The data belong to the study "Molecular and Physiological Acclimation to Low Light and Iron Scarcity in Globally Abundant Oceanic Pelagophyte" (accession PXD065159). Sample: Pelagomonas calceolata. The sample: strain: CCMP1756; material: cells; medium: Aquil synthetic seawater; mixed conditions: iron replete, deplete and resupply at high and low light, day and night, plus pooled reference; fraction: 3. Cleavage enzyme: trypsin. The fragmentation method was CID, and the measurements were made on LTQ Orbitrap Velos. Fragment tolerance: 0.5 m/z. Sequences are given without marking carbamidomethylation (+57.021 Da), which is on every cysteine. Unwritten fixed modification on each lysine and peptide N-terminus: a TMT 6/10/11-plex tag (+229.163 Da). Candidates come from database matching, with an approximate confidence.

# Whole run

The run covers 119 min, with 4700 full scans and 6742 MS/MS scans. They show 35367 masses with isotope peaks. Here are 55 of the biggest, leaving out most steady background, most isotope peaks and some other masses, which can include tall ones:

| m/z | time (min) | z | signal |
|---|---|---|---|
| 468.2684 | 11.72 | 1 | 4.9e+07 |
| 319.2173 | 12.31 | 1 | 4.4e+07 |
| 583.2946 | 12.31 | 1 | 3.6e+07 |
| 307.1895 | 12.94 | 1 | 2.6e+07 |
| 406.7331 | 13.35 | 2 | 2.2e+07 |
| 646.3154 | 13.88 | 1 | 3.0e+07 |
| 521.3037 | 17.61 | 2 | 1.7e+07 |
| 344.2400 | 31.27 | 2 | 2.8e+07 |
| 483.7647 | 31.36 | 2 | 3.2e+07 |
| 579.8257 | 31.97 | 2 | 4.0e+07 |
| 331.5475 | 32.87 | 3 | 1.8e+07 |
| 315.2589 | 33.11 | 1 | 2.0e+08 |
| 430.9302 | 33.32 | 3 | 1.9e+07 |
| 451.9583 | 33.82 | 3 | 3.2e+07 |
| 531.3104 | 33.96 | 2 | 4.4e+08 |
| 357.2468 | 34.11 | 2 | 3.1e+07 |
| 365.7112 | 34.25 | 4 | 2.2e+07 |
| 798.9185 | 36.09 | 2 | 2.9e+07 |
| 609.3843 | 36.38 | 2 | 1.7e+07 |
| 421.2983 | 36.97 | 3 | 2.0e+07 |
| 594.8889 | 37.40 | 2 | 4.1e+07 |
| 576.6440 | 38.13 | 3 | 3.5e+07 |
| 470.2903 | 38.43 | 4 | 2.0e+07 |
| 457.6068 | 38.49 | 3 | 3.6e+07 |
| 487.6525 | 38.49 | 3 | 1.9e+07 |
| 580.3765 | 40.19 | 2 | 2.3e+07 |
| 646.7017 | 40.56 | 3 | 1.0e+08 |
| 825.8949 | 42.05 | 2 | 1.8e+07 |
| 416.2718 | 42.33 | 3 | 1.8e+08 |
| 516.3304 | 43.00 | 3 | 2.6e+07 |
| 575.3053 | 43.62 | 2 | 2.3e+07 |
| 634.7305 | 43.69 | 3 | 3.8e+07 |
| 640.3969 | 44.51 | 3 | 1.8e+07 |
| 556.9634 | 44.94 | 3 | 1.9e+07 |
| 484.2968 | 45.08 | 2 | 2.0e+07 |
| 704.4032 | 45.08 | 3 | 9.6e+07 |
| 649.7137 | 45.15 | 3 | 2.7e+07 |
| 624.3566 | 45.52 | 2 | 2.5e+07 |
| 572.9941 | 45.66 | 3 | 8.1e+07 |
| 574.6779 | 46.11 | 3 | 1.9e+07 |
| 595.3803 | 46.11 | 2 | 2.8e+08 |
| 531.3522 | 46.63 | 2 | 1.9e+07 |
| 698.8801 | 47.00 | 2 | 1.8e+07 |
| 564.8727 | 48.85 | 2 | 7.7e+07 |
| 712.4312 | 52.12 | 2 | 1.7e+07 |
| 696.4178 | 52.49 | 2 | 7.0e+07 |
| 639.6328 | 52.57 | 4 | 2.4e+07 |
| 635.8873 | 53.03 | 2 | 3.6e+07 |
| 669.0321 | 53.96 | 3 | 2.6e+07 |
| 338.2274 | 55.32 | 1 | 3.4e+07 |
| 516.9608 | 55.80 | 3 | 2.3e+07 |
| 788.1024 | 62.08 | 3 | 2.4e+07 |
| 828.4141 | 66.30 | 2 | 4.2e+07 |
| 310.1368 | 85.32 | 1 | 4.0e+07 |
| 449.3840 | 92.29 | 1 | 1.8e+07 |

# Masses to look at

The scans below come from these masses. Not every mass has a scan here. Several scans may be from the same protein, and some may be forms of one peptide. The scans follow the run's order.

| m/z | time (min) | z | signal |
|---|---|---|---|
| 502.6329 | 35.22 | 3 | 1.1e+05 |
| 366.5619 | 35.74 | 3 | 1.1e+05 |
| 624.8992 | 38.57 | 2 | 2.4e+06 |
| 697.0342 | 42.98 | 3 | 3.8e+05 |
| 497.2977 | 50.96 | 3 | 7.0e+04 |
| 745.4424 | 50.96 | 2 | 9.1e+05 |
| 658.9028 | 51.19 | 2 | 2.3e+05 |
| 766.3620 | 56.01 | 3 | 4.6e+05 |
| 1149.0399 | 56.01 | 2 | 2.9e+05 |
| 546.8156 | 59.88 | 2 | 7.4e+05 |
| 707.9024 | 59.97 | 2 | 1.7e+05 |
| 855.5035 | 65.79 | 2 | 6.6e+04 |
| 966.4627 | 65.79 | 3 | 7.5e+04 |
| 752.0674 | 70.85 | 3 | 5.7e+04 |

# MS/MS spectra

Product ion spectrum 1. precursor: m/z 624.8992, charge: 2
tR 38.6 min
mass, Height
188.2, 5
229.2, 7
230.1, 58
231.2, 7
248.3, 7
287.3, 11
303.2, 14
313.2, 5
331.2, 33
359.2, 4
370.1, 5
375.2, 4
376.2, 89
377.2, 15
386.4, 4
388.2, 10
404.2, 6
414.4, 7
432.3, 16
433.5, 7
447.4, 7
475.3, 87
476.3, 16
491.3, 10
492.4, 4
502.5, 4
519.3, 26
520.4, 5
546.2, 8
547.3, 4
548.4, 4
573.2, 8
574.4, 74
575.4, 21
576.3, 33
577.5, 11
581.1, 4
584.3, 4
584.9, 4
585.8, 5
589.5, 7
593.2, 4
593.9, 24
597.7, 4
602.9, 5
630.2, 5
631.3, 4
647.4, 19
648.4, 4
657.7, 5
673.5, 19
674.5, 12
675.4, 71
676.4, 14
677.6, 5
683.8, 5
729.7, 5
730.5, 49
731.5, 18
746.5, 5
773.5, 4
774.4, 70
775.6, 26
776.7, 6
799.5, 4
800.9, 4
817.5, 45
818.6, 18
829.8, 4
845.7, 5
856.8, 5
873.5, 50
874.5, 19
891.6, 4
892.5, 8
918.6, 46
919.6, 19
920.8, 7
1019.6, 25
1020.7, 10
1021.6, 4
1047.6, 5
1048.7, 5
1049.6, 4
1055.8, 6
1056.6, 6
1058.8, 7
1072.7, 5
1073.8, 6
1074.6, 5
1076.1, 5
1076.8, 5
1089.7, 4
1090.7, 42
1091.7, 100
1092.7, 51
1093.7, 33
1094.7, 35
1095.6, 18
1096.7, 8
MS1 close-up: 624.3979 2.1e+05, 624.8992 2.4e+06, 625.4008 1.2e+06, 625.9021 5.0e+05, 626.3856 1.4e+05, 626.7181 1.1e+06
Candidate: TTSGVVVK - secure
Source protein: 20 kDa chaperonin, chloroplastic (PECAL_2P28860, A0A8J2WID0)
Assigned peaks: [(303.2, "a1"), (331.2, "b1"), (359.2, "y1-NH3"), (376.2, "y1"), (377.2, "y1 isotope"), (432.3, "b2"), (475.3, "y2"), (476.3, "y2 isotope"), (491.3, "a3"), (519.3, "b3"), (520.4, "b3 isotope"), (574.4, "y3"), (575.4, "y3 isotope"), (576.3, "b4"), (577.5, "b4 isotope"), (647.4, "a5"), (673.5, "y4"), (675.4, "b5"), (676.4, "b5 isotope"), (730.5, "y5"), (731.5, "y5 isotope"), (774.4, "b6"), (775.6, "b6 isotope"), (799.5, "y6-H2O"), (817.5, "y6"), (818.6, "y6 isotope"), (873.5, "b7"), (874.5, "b7 isotope"), (918.6, "y7"), (919.6, "y7 isotope")]

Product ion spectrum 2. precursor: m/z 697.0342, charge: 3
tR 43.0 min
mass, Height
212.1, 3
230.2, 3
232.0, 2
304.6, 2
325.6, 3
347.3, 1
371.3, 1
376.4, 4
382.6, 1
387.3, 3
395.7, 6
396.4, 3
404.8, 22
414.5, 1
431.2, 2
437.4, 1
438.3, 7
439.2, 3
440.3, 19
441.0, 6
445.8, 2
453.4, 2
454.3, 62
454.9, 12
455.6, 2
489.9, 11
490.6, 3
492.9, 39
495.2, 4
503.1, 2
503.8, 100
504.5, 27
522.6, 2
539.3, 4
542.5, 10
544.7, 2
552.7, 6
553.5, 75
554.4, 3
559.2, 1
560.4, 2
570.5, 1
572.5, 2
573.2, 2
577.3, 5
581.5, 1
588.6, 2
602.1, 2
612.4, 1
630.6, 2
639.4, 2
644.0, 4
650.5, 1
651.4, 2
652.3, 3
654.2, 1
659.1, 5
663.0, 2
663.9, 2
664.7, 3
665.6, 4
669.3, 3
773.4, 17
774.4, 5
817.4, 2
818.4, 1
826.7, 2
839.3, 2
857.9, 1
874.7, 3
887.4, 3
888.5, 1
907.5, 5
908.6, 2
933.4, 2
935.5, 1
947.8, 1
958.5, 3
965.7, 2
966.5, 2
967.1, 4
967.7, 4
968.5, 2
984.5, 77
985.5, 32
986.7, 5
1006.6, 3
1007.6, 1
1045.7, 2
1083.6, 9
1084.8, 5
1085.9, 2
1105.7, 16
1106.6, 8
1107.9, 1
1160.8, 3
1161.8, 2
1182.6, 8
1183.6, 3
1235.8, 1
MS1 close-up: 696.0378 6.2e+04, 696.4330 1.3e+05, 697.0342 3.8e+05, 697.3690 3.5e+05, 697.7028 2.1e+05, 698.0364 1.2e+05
Candidate: AHPDTGVVVPNPVTEGDR - secure
Source protein: 20 kDa chaperonin, chloroplastic (PECAL_2P28860, A0A8J2WID0)
Assigned peaks: [(387.3, "y7^2"), (404.8, "b6^2"), (438.3, "b2"), (454.3, "b7^2"), (492.9, "y9^2"), (503.8, "b8^2"), (542.5, "y10^2"), (553.5, "b9^2"), (577.3, "y5"), (659.1, "b11^2"), (773.4, "y7"), (774.4, "y7 isotope"), (887.4, "y8"), (888.5, "y8 isotope"), (907.5, "b7"), (908.6, "b7 isotope"), (984.5, "y9"), (985.5, "y9 isotope"), (1006.6, "b8"), (1007.6, "b8 isotope"), (1083.6, "y10"), (1084.8, "y10 isotope"), (1105.7, "b9"), (1106.6, "b9 isotope"), (1182.6, "y11"), (1183.6, "y11 isotope")]

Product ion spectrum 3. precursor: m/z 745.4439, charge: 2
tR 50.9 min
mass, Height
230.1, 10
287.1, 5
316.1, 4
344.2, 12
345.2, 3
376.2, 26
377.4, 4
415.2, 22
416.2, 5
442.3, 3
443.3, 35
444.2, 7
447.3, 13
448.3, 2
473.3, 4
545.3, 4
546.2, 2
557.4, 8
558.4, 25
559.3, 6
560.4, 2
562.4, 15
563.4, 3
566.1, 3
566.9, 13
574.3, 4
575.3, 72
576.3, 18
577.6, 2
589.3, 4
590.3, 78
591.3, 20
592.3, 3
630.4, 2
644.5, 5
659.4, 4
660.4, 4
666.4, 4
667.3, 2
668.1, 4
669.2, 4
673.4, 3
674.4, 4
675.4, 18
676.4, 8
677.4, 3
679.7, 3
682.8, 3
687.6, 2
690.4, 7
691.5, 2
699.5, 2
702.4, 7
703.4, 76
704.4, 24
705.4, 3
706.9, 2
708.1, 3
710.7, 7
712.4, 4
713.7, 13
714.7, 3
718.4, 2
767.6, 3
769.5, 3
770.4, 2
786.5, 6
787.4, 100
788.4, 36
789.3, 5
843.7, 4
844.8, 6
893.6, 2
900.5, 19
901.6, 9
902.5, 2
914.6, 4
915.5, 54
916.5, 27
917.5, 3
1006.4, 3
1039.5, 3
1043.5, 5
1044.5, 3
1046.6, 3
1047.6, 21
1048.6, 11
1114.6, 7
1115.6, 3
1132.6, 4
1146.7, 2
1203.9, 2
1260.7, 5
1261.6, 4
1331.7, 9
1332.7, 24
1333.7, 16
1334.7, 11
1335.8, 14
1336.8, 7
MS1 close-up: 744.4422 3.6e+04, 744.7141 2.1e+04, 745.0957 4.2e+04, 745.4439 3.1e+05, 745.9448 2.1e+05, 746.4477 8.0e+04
Candidate: GGVFLPDQAK - secure
Source protein: 20 kDa chaperonin, chloroplastic (PECAL_2P28860, A0A8J2WID0)
Assigned peaks: [(287.1, "b1"), (316.1, "a2"), (344.2, "b2"), (376.2, "y1"), (377.4, "y1 isotope"), (415.2, "a3"), (443.3, "b3"), (444.2, "b3 isotope"), (447.3, "y2"), (448.3, "y2 isotope"), (557.4, "y3-H2O"), (558.4, "y3-NH3"), (559.3, "y3-NH3 isotope"), (562.4, "a4"), (575.3, "y3"), (576.3, "y3 isotope"), (590.3, "b4"), (591.3, "b4 isotope"), (673.4, "y4-NH3"), (675.4, "a5"), (690.4, "y4"), (691.5, "y4 isotope"), (703.4, "b5"), (704.4, "b5 isotope"), (769.5, "y5-H2O"), (787.4, "y5"), (788.4, "y5 isotope"), (900.5, "y6"), (901.6, "y6 isotope"), (915.5, "b7"), (916.5, "b7 isotope"), (1043.5, "b8"), (1044.5, "b8 isotope"), (1047.6, "y7"), (1048.6, "y7 isotope"), (1114.6, "b9"), (1115.6, "b9 isotope"), (1146.7, "y8")]

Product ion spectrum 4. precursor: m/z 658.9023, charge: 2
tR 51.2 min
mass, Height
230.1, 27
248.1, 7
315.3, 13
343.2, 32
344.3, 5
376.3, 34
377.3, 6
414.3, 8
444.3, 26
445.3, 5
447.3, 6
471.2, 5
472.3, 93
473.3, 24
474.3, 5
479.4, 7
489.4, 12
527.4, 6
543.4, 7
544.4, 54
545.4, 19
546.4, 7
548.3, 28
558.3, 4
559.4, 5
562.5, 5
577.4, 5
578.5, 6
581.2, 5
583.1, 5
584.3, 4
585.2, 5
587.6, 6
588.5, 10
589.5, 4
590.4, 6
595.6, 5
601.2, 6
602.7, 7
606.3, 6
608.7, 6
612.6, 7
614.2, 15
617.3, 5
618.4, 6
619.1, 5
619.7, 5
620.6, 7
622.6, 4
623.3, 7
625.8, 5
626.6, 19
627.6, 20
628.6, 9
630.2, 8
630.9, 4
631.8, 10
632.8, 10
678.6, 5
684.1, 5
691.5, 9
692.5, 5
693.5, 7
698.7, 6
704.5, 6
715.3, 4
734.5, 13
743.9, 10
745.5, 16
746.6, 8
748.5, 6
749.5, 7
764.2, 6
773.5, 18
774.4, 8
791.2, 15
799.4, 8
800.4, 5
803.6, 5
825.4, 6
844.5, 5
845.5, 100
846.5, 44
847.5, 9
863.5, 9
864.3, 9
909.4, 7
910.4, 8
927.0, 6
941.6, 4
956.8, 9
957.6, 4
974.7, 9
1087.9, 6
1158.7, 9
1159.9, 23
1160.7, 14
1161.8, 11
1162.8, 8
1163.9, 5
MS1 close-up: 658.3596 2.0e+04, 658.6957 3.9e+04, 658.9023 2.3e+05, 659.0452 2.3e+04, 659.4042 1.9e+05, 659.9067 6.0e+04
Candidate: LEPGFPAK - secure
Source protein: EF-hand domain-containing protein (PECAL_1P13140, A0A8J2SFN3)
Assigned peaks: [(315.3, "a1"), (343.2, "b1"), (376.3, "y1"), (377.3, "y1 isotope"), (444.3, "a2"), (447.3, "y2"), (472.3, "b2"), (473.3, "b2 isotope"), (527.4, "y3-NH3"), (544.4, "y3"), (545.4, "y3 isotope"), (691.5, "y4"), (692.5, "y4 isotope"), (745.5, "a5"), (748.5, "y5"), (773.5, "b5"), (774.4, "b5 isotope"), (845.5, "y6"), (846.5, "y6 isotope"), (941.6, "b7"), (974.7, "y7")]

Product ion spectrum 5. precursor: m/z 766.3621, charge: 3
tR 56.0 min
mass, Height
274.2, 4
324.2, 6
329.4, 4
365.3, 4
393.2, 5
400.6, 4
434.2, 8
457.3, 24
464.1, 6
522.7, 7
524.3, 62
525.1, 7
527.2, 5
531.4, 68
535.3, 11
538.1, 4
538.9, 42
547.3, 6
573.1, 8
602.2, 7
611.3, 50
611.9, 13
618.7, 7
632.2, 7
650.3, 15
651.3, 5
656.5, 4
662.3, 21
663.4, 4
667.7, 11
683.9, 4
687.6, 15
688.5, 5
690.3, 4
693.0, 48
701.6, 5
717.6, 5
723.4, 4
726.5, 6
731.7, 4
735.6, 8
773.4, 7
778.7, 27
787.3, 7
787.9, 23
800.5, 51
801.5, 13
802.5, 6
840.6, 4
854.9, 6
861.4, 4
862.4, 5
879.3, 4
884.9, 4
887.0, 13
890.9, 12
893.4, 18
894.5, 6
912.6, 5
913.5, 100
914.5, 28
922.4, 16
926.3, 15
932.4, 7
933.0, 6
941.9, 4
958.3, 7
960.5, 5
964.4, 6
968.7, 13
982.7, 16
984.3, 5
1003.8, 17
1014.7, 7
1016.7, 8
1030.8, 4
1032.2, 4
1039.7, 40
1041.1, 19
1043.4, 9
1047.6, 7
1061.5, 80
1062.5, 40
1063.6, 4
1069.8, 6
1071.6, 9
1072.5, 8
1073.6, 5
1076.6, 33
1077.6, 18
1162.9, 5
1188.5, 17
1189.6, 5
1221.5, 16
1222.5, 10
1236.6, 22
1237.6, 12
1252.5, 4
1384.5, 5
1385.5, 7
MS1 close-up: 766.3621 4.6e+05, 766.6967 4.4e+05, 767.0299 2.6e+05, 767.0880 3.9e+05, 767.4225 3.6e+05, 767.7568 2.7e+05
Candidate: LDDGGLIYCPADQDTCVR - secure
Source protein: CobW C-terminal domain-containing protein (PECAL_1P26510, A0A8J2WUK8)
Assigned peaks: [(274.2, "y2"), (434.2, "y3"), (457.3, "b7^2"), (531.4, "y9^2"), (535.3, "y4"), (538.9, "b8^2"), (611.3, "y10^2"), (650.3, "y5"), (651.3, "y5 isotope"), (667.7, "b10^2"), (693.0, "y11^2"), (800.5, "b6"), (801.5, "b6 isotope"), (893.4, "y7"), (894.5, "y7 isotope"), (913.5, "b7"), (914.5, "b7 isotope"), (964.4, "y8"), (1043.4, "y9-H2O"), (1061.5, "y9"), (1062.5, "y9 isotope"), (1076.6, "b8"), (1077.6, "b8 isotope"), (1221.5, "y10"), (1222.5, "y10 isotope"), (1236.6, "b9"), (1237.6, "b9 isotope"), (1384.5, "y11")]

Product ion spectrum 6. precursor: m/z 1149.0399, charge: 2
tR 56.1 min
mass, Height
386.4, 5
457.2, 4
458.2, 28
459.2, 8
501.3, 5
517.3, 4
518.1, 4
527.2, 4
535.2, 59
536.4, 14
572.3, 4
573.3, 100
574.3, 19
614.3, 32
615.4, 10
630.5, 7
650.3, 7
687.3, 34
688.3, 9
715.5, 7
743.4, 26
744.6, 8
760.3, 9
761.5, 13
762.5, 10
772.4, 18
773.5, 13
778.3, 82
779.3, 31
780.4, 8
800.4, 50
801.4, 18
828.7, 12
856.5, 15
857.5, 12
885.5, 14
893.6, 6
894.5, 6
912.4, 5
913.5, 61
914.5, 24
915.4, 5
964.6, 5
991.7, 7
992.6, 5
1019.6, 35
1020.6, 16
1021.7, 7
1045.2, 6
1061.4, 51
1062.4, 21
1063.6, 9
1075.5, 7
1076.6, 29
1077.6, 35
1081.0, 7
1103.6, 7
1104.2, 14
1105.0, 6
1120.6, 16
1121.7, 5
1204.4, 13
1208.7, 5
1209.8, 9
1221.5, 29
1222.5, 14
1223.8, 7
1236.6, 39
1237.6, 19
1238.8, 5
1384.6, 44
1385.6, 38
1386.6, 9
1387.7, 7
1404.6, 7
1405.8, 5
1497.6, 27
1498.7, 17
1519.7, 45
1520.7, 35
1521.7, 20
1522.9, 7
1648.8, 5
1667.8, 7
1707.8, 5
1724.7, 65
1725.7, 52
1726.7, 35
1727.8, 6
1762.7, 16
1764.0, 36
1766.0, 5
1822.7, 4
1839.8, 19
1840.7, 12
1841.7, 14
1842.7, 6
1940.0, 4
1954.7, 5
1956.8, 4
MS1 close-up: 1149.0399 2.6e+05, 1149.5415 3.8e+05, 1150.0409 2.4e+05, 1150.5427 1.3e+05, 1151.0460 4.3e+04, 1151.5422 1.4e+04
Same neutral mass as scan 5, in a different charge state and at about the same time. The peaks in common include scan 5's b7, b8, b9, y4, y5, y9, y10 and y11.
Candidate: LDDGGLIYCPADQDTCVR - secure
Source protein: CobW C-terminal domain-containing protein (PECAL_1P26510, A0A8J2WUK8)
Assigned peaks: [(458.2, "b2"), (459.2, "b2 isotope"), (517.3, "y4-H2O"), (535.2, "y4"), (536.4, "y4 isotope"), (573.3, "b3"), (574.3, "b3 isotope"), (650.3, "y5"), (687.3, "b5"), (688.3, "b5 isotope"), (760.3, "y6-H2O"), (772.4, "a6"), (778.3, "y6"), (779.3, "y6 isotope"), (800.4, "b6"), (801.4, "b6 isotope"), (885.5, "a7"), (913.5, "b7"), (914.5, "b7 isotope"), (1061.4, "y9"), (1062.4, "y9 isotope"), (1076.6, "b8"), (1204.4, "y10-NH3"), (1221.5, "y10"), (1222.5, "y10 isotope"), (1236.6, "b9"), (1237.6, "b9 isotope"), (1384.6, "y11"), (1385.6, "y11 isotope"), (1404.6, "b11"), (1497.6, "y12"), (1498.7, "y12 isotope"), (1519.7, "b12"), (1520.7, "b12 isotope"), (1667.8, "y14"), (1707.8, "y15-NH3"), (1724.7, "y15"), (1725.7, "y15 isotope"), (1762.7, "b14"), (1822.7, "y16-NH3"), (1839.8, "y16"), (1840.7, "y16 isotope"), (1954.7, "y17")]

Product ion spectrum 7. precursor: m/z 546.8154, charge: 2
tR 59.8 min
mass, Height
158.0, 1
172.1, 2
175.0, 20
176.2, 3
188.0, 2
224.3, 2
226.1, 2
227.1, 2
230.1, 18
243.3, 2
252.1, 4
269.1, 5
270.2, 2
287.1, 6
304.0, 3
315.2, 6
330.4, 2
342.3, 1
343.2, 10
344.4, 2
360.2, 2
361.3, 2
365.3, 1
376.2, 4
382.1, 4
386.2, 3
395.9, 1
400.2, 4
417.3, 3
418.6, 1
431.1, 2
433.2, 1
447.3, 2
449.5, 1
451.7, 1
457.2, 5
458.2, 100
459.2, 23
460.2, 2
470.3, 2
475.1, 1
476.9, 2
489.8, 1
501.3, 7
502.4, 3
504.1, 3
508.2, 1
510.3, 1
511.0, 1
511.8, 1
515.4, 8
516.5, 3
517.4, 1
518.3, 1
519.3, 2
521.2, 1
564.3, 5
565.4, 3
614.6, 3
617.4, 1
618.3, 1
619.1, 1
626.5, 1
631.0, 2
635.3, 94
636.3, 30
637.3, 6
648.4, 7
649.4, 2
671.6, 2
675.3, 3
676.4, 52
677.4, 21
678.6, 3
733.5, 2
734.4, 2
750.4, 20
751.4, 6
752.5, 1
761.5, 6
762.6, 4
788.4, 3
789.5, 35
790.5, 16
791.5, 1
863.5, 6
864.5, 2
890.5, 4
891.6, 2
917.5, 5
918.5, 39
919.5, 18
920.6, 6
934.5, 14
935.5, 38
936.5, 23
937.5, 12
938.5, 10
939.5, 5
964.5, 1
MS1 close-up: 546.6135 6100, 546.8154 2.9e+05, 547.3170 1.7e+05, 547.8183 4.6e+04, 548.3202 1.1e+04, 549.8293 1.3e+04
Candidate: LDAFLER - secure
Source protein: EF-hand domain-containing protein (PECAL_1P13140, A0A8J2SFN3)
Assigned peaks: [(175.0, "y1"), (287.1, "y2-NH3"), (304.0, "y2"), (315.2, "a1"), (343.2, "b1"), (400.2, "y3-NH3"), (417.3, "y3"), (458.2, "b2"), (459.2, "b2 isotope"), (501.3, "a3"), (564.3, "y4"), (635.3, "y5"), (636.3, "y5 isotope"), (648.4, "a4"), (676.4, "b4"), (677.4, "b4 isotope"), (750.4, "y6"), (751.4, "y6 isotope"), (761.5, "a5"), (789.5, "b5"), (790.5, "b5 isotope"), (890.5, "a6"), (918.5, "b6"), (919.5, "b6 isotope")]

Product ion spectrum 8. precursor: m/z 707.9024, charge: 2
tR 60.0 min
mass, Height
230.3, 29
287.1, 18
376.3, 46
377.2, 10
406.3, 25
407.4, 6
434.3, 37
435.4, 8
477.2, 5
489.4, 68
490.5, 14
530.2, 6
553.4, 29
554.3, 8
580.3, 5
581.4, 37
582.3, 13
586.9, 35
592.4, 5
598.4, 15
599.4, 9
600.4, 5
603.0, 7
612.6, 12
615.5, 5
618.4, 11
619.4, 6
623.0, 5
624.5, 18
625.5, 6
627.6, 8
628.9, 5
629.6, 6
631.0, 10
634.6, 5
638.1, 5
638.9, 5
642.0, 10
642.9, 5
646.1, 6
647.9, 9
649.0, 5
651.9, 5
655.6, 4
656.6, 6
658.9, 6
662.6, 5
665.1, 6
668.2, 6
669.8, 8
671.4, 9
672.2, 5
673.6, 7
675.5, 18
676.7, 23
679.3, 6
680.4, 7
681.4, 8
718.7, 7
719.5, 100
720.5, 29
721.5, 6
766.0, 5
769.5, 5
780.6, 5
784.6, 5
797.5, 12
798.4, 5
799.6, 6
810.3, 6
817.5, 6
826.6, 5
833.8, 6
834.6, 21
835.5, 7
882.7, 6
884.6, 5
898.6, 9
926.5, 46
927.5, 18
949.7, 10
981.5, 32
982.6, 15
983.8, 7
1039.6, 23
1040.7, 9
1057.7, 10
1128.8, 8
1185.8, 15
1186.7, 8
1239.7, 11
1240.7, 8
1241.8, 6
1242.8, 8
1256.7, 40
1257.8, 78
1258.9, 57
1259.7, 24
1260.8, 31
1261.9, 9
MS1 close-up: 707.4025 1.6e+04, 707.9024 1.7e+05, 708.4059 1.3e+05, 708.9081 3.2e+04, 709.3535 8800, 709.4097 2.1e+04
Candidate: GFFDTELK - secure
Source protein: AAA+ ATPase domain-containing protein (PECAL_4P21570, A0A8J2SU88)
Assigned peaks: [(287.1, "b1"), (376.3, "y1"), (377.2, "y1 isotope"), (406.3, "a2"), (434.3, "b2"), (435.4, "b2 isotope"), (489.4, "y2"), (490.5, "y2 isotope"), (553.4, "a3"), (581.4, "b3"), (582.3, "b3 isotope"), (618.4, "y3"), (719.5, "y4"), (720.5, "y4 isotope"), (769.5, "a5"), (797.5, "b5"), (798.4, "b5 isotope"), (817.5, "y5-NH3"), (834.6, "y5"), (835.5, "y5 isotope"), (926.5, "b6"), (927.5, "b6 isotope"), (981.5, "y6"), (982.6, "y6 isotope"), (1039.6, "b7"), (1040.7, "b7 isotope"), (1128.8, "y7")]

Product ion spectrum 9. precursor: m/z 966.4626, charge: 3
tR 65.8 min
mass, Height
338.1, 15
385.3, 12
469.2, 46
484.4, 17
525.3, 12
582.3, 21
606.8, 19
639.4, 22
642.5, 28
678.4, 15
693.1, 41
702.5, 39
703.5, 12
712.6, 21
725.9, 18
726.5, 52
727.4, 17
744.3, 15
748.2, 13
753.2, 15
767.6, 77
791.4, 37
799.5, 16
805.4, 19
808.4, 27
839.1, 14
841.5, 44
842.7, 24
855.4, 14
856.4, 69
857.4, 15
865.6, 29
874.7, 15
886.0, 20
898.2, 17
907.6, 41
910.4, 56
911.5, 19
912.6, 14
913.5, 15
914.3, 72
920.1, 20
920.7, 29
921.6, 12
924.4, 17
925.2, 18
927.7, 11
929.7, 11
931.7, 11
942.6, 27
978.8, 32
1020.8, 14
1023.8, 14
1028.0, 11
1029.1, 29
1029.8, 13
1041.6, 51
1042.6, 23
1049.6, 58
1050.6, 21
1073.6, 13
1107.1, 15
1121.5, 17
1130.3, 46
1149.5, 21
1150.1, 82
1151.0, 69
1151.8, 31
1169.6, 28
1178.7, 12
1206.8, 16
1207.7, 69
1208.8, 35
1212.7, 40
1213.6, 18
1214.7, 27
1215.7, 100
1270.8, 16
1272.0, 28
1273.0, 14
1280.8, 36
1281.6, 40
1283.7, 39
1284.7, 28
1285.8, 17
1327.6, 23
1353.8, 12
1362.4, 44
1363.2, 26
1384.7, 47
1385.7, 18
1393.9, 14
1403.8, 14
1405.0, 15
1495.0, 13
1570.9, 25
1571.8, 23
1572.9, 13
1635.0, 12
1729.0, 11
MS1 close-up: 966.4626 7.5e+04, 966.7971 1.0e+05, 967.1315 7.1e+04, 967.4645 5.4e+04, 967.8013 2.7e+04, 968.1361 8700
Candidate: ETAFLEEYATGEGTQVTDSGLMYR - secure
Source protein: peptidylprolyl isomerase (PECAL_4P12630, A0A8J2SJD6)
Assigned peaks: [(338.1, "y2"), (469.2, "y3"), (582.3, "y4"), (639.4, "y5"), (678.4, "b4"), (726.5, "y6"), (727.4, "y6 isotope"), (791.4, "b5"), (841.5, "y7"), (920.1, "b15-H2O^2"), (920.7, "b6"), (921.6, "b6 isotope"), (925.2, "y17^2"), (942.6, "y8"), (978.8, "b16^2"), (1029.1, "b17^2"), (1041.6, "y9"), (1042.6, "y9 isotope"), (1049.6, "b7"), (1050.6, "b7 isotope"), (1130.3, "b19^2"), (1169.6, "y10"), (1212.7, "b8"), (1213.6, "b8 isotope"), (1270.8, "y11"), (1280.8, "b22^2"), (1283.7, "b9"), (1284.7, "b9 isotope"), (1327.6, "y12"), (1362.4, "b23^2"), (1384.7, "b10"), (1385.7, "b10 isotope"), (1570.9, "b12"), (1571.8, "b12 isotope"), (1729.0, "b14")]

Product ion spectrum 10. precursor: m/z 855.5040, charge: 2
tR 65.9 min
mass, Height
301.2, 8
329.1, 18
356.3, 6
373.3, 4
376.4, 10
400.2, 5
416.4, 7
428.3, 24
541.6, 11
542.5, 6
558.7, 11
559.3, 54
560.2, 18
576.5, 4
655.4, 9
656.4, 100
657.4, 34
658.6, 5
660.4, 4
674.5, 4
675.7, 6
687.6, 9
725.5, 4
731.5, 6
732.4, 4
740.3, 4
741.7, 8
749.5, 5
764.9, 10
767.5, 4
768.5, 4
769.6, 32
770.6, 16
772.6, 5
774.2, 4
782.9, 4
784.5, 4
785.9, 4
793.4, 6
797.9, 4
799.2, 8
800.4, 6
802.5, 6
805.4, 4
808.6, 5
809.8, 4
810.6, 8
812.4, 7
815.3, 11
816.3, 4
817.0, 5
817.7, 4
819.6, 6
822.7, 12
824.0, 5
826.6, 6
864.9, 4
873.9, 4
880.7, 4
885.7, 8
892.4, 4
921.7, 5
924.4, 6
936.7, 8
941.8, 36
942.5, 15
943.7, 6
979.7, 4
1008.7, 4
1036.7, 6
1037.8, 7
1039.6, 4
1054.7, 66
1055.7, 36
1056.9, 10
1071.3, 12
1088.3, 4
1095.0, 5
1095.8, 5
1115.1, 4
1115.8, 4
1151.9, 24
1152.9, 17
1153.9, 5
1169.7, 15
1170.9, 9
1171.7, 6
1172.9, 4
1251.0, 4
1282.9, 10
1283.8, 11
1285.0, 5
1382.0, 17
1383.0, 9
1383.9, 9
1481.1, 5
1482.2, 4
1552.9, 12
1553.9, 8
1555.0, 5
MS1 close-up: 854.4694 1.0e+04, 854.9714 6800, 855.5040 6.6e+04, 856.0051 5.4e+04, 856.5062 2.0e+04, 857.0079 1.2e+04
Candidate: VVLDLPLGDVSPTR - secure
Source protein: ATP-grasp domain-containing protein (PECAL_1P30000, A0A8J2WTF3)
Assigned peaks: [(301.2, "a1"), (329.1, "b1"), (356.3, "y3-NH3"), (373.3, "y3"), (428.3, "b2"), (541.6, "b3"), (559.3, "y5"), (560.2, "y5 isotope"), (656.4, "b4"), (657.4, "b4 isotope"), (674.5, "y6"), (731.5, "y7"), (741.7, "a5"), (769.6, "b5"), (770.6, "b5 isotope"), (826.6, "y8-H2O"), (941.8, "y9"), (979.7, "b7"), (1008.7, "a8"), (1054.7, "y10"), (1055.7, "y10 isotope"), (1151.9, "b9"), (1152.9, "b9 isotope"), (1169.7, "y11"), (1251.0, "b10"), (1282.9, "y12"), (1382.0, "y13"), (1383.0, "y13 isotope")]

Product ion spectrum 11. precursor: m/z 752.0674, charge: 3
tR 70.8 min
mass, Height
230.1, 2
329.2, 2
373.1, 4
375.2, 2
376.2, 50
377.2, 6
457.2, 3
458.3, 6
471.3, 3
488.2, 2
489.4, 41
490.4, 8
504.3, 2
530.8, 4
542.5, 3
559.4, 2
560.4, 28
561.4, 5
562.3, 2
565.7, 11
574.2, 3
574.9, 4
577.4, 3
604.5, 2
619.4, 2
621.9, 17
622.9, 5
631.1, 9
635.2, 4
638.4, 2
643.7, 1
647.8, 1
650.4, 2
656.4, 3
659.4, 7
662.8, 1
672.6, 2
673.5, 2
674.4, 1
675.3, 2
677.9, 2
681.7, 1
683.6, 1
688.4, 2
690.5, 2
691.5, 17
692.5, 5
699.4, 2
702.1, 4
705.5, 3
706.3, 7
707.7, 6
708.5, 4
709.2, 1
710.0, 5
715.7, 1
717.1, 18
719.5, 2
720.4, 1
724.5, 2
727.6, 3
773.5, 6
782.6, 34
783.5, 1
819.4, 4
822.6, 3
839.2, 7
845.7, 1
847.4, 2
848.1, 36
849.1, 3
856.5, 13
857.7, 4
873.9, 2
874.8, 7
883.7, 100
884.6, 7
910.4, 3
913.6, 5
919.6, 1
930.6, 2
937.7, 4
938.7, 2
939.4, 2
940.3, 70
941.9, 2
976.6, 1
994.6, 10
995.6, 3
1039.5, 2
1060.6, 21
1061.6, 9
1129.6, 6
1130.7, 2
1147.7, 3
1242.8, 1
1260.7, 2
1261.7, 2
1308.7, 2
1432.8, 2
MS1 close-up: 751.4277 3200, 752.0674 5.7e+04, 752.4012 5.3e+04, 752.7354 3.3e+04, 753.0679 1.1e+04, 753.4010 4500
Candidate: VEPTAEGFSLGDMMALK - secure
Source protein: EF-hand domain-containing protein (PECAL_1P13140, A0A8J2SFN3)
Assigned peaks: [(376.2, "y1"), (377.2, "y1 isotope"), (458.3, "b2"), (489.4, "y2"), (490.4, "y2 isotope"), (530.8, "b8^2"), (542.5, "y3-H2O"), (560.4, "y3"), (561.4, "y3 isotope"), (621.9, "b10-H2O^2"), (631.1, "b10^2"), (650.4, "b11-H2O^2"), (656.4, "b4"), (659.4, "b11^2"), (673.5, "y4-H2O"), (691.5, "y4"), (692.5, "y4 isotope"), (717.1, "b12^2"), (782.6, "b13^2"), (822.6, "y5"), (848.1, "b14^2"), (856.5, "b6"), (857.7, "b6 isotope"), (883.7, "b15^2"), (913.6, "b7"), (940.3, "b16^2"), (994.6, "y7"), (995.6, "y7 isotope"), (1060.6, "b8"), (1061.6, "b8 isotope"), (1129.6, "b9-H2O"), (1130.7, "b9-H2O isotope"), (1147.7, "b9"), (1260.7, "b10")]

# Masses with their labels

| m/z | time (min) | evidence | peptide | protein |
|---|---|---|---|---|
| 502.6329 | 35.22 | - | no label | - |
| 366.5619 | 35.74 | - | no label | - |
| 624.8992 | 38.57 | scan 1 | TTSGVVVK | 20 kDa chaperonin, chloroplastic (A0A8J2WID0) |
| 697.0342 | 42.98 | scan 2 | AHPDTGVVVPNPVTEGDR | 20 kDa chaperonin, chloroplastic (A0A8J2WID0) |
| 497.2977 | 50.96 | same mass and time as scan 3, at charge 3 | GGVFLPDQAK | 20 kDa chaperonin, chloroplastic (A0A8J2WID0) |
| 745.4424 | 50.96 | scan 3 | GGVFLPDQAK | 20 kDa chaperonin, chloroplastic (A0A8J2WID0) |
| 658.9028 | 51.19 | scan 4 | LEPGFPAK | EF-hand domain-containing protein (A0A8J2SFN3) |
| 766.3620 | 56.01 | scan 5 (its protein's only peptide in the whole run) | LDDGGLIYCPADQDTCVR | CobW C-terminal domain-containing protein (A0A8J2WUK8) (rests on one peptide) |
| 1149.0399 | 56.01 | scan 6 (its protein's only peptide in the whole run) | LDDGGLIYCPADQDTCVR | CobW C-terminal domain-containing protein (A0A8J2WUK8) (rests on one peptide) |
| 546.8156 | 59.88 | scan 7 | LDAFLER | EF-hand domain-containing protein (A0A8J2SFN3) |
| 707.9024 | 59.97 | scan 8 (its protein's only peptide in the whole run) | GFFDTELK | AAA+ ATPase domain-containing protein (A0A8J2SU88) (rests on one peptide) |
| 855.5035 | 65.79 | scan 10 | VVLDLPLGDVSPTR | ATP-grasp domain-containing protein (A0A8J2WTF3) |
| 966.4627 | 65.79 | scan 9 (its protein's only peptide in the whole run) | ETAFLEEYATGEGTQVTDSGLMYR | peptidylprolyl isomerase (A0A8J2SJD6) (rests on one peptide) |
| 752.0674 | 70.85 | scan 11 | VEPTAEGFSLGDMMALK | EF-hand domain-containing protein (A0A8J2SFN3) |

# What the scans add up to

- Scans 1, 2 and 3: 3 peptides of 20 kDa chaperonin, chloroplastic (PECAL_2P28860, A0A8J2WID0). These scans cover residues 62-71, 87-104 and 179-186 of its 240 residues.
- Scans 4, 7 and 11: 3 peptides of EF-hand domain-containing protein (PECAL_1P13140, A0A8J2SFN3). These scans cover residues 11-18, 355-361 and 1344-1360 of its 5524 residues.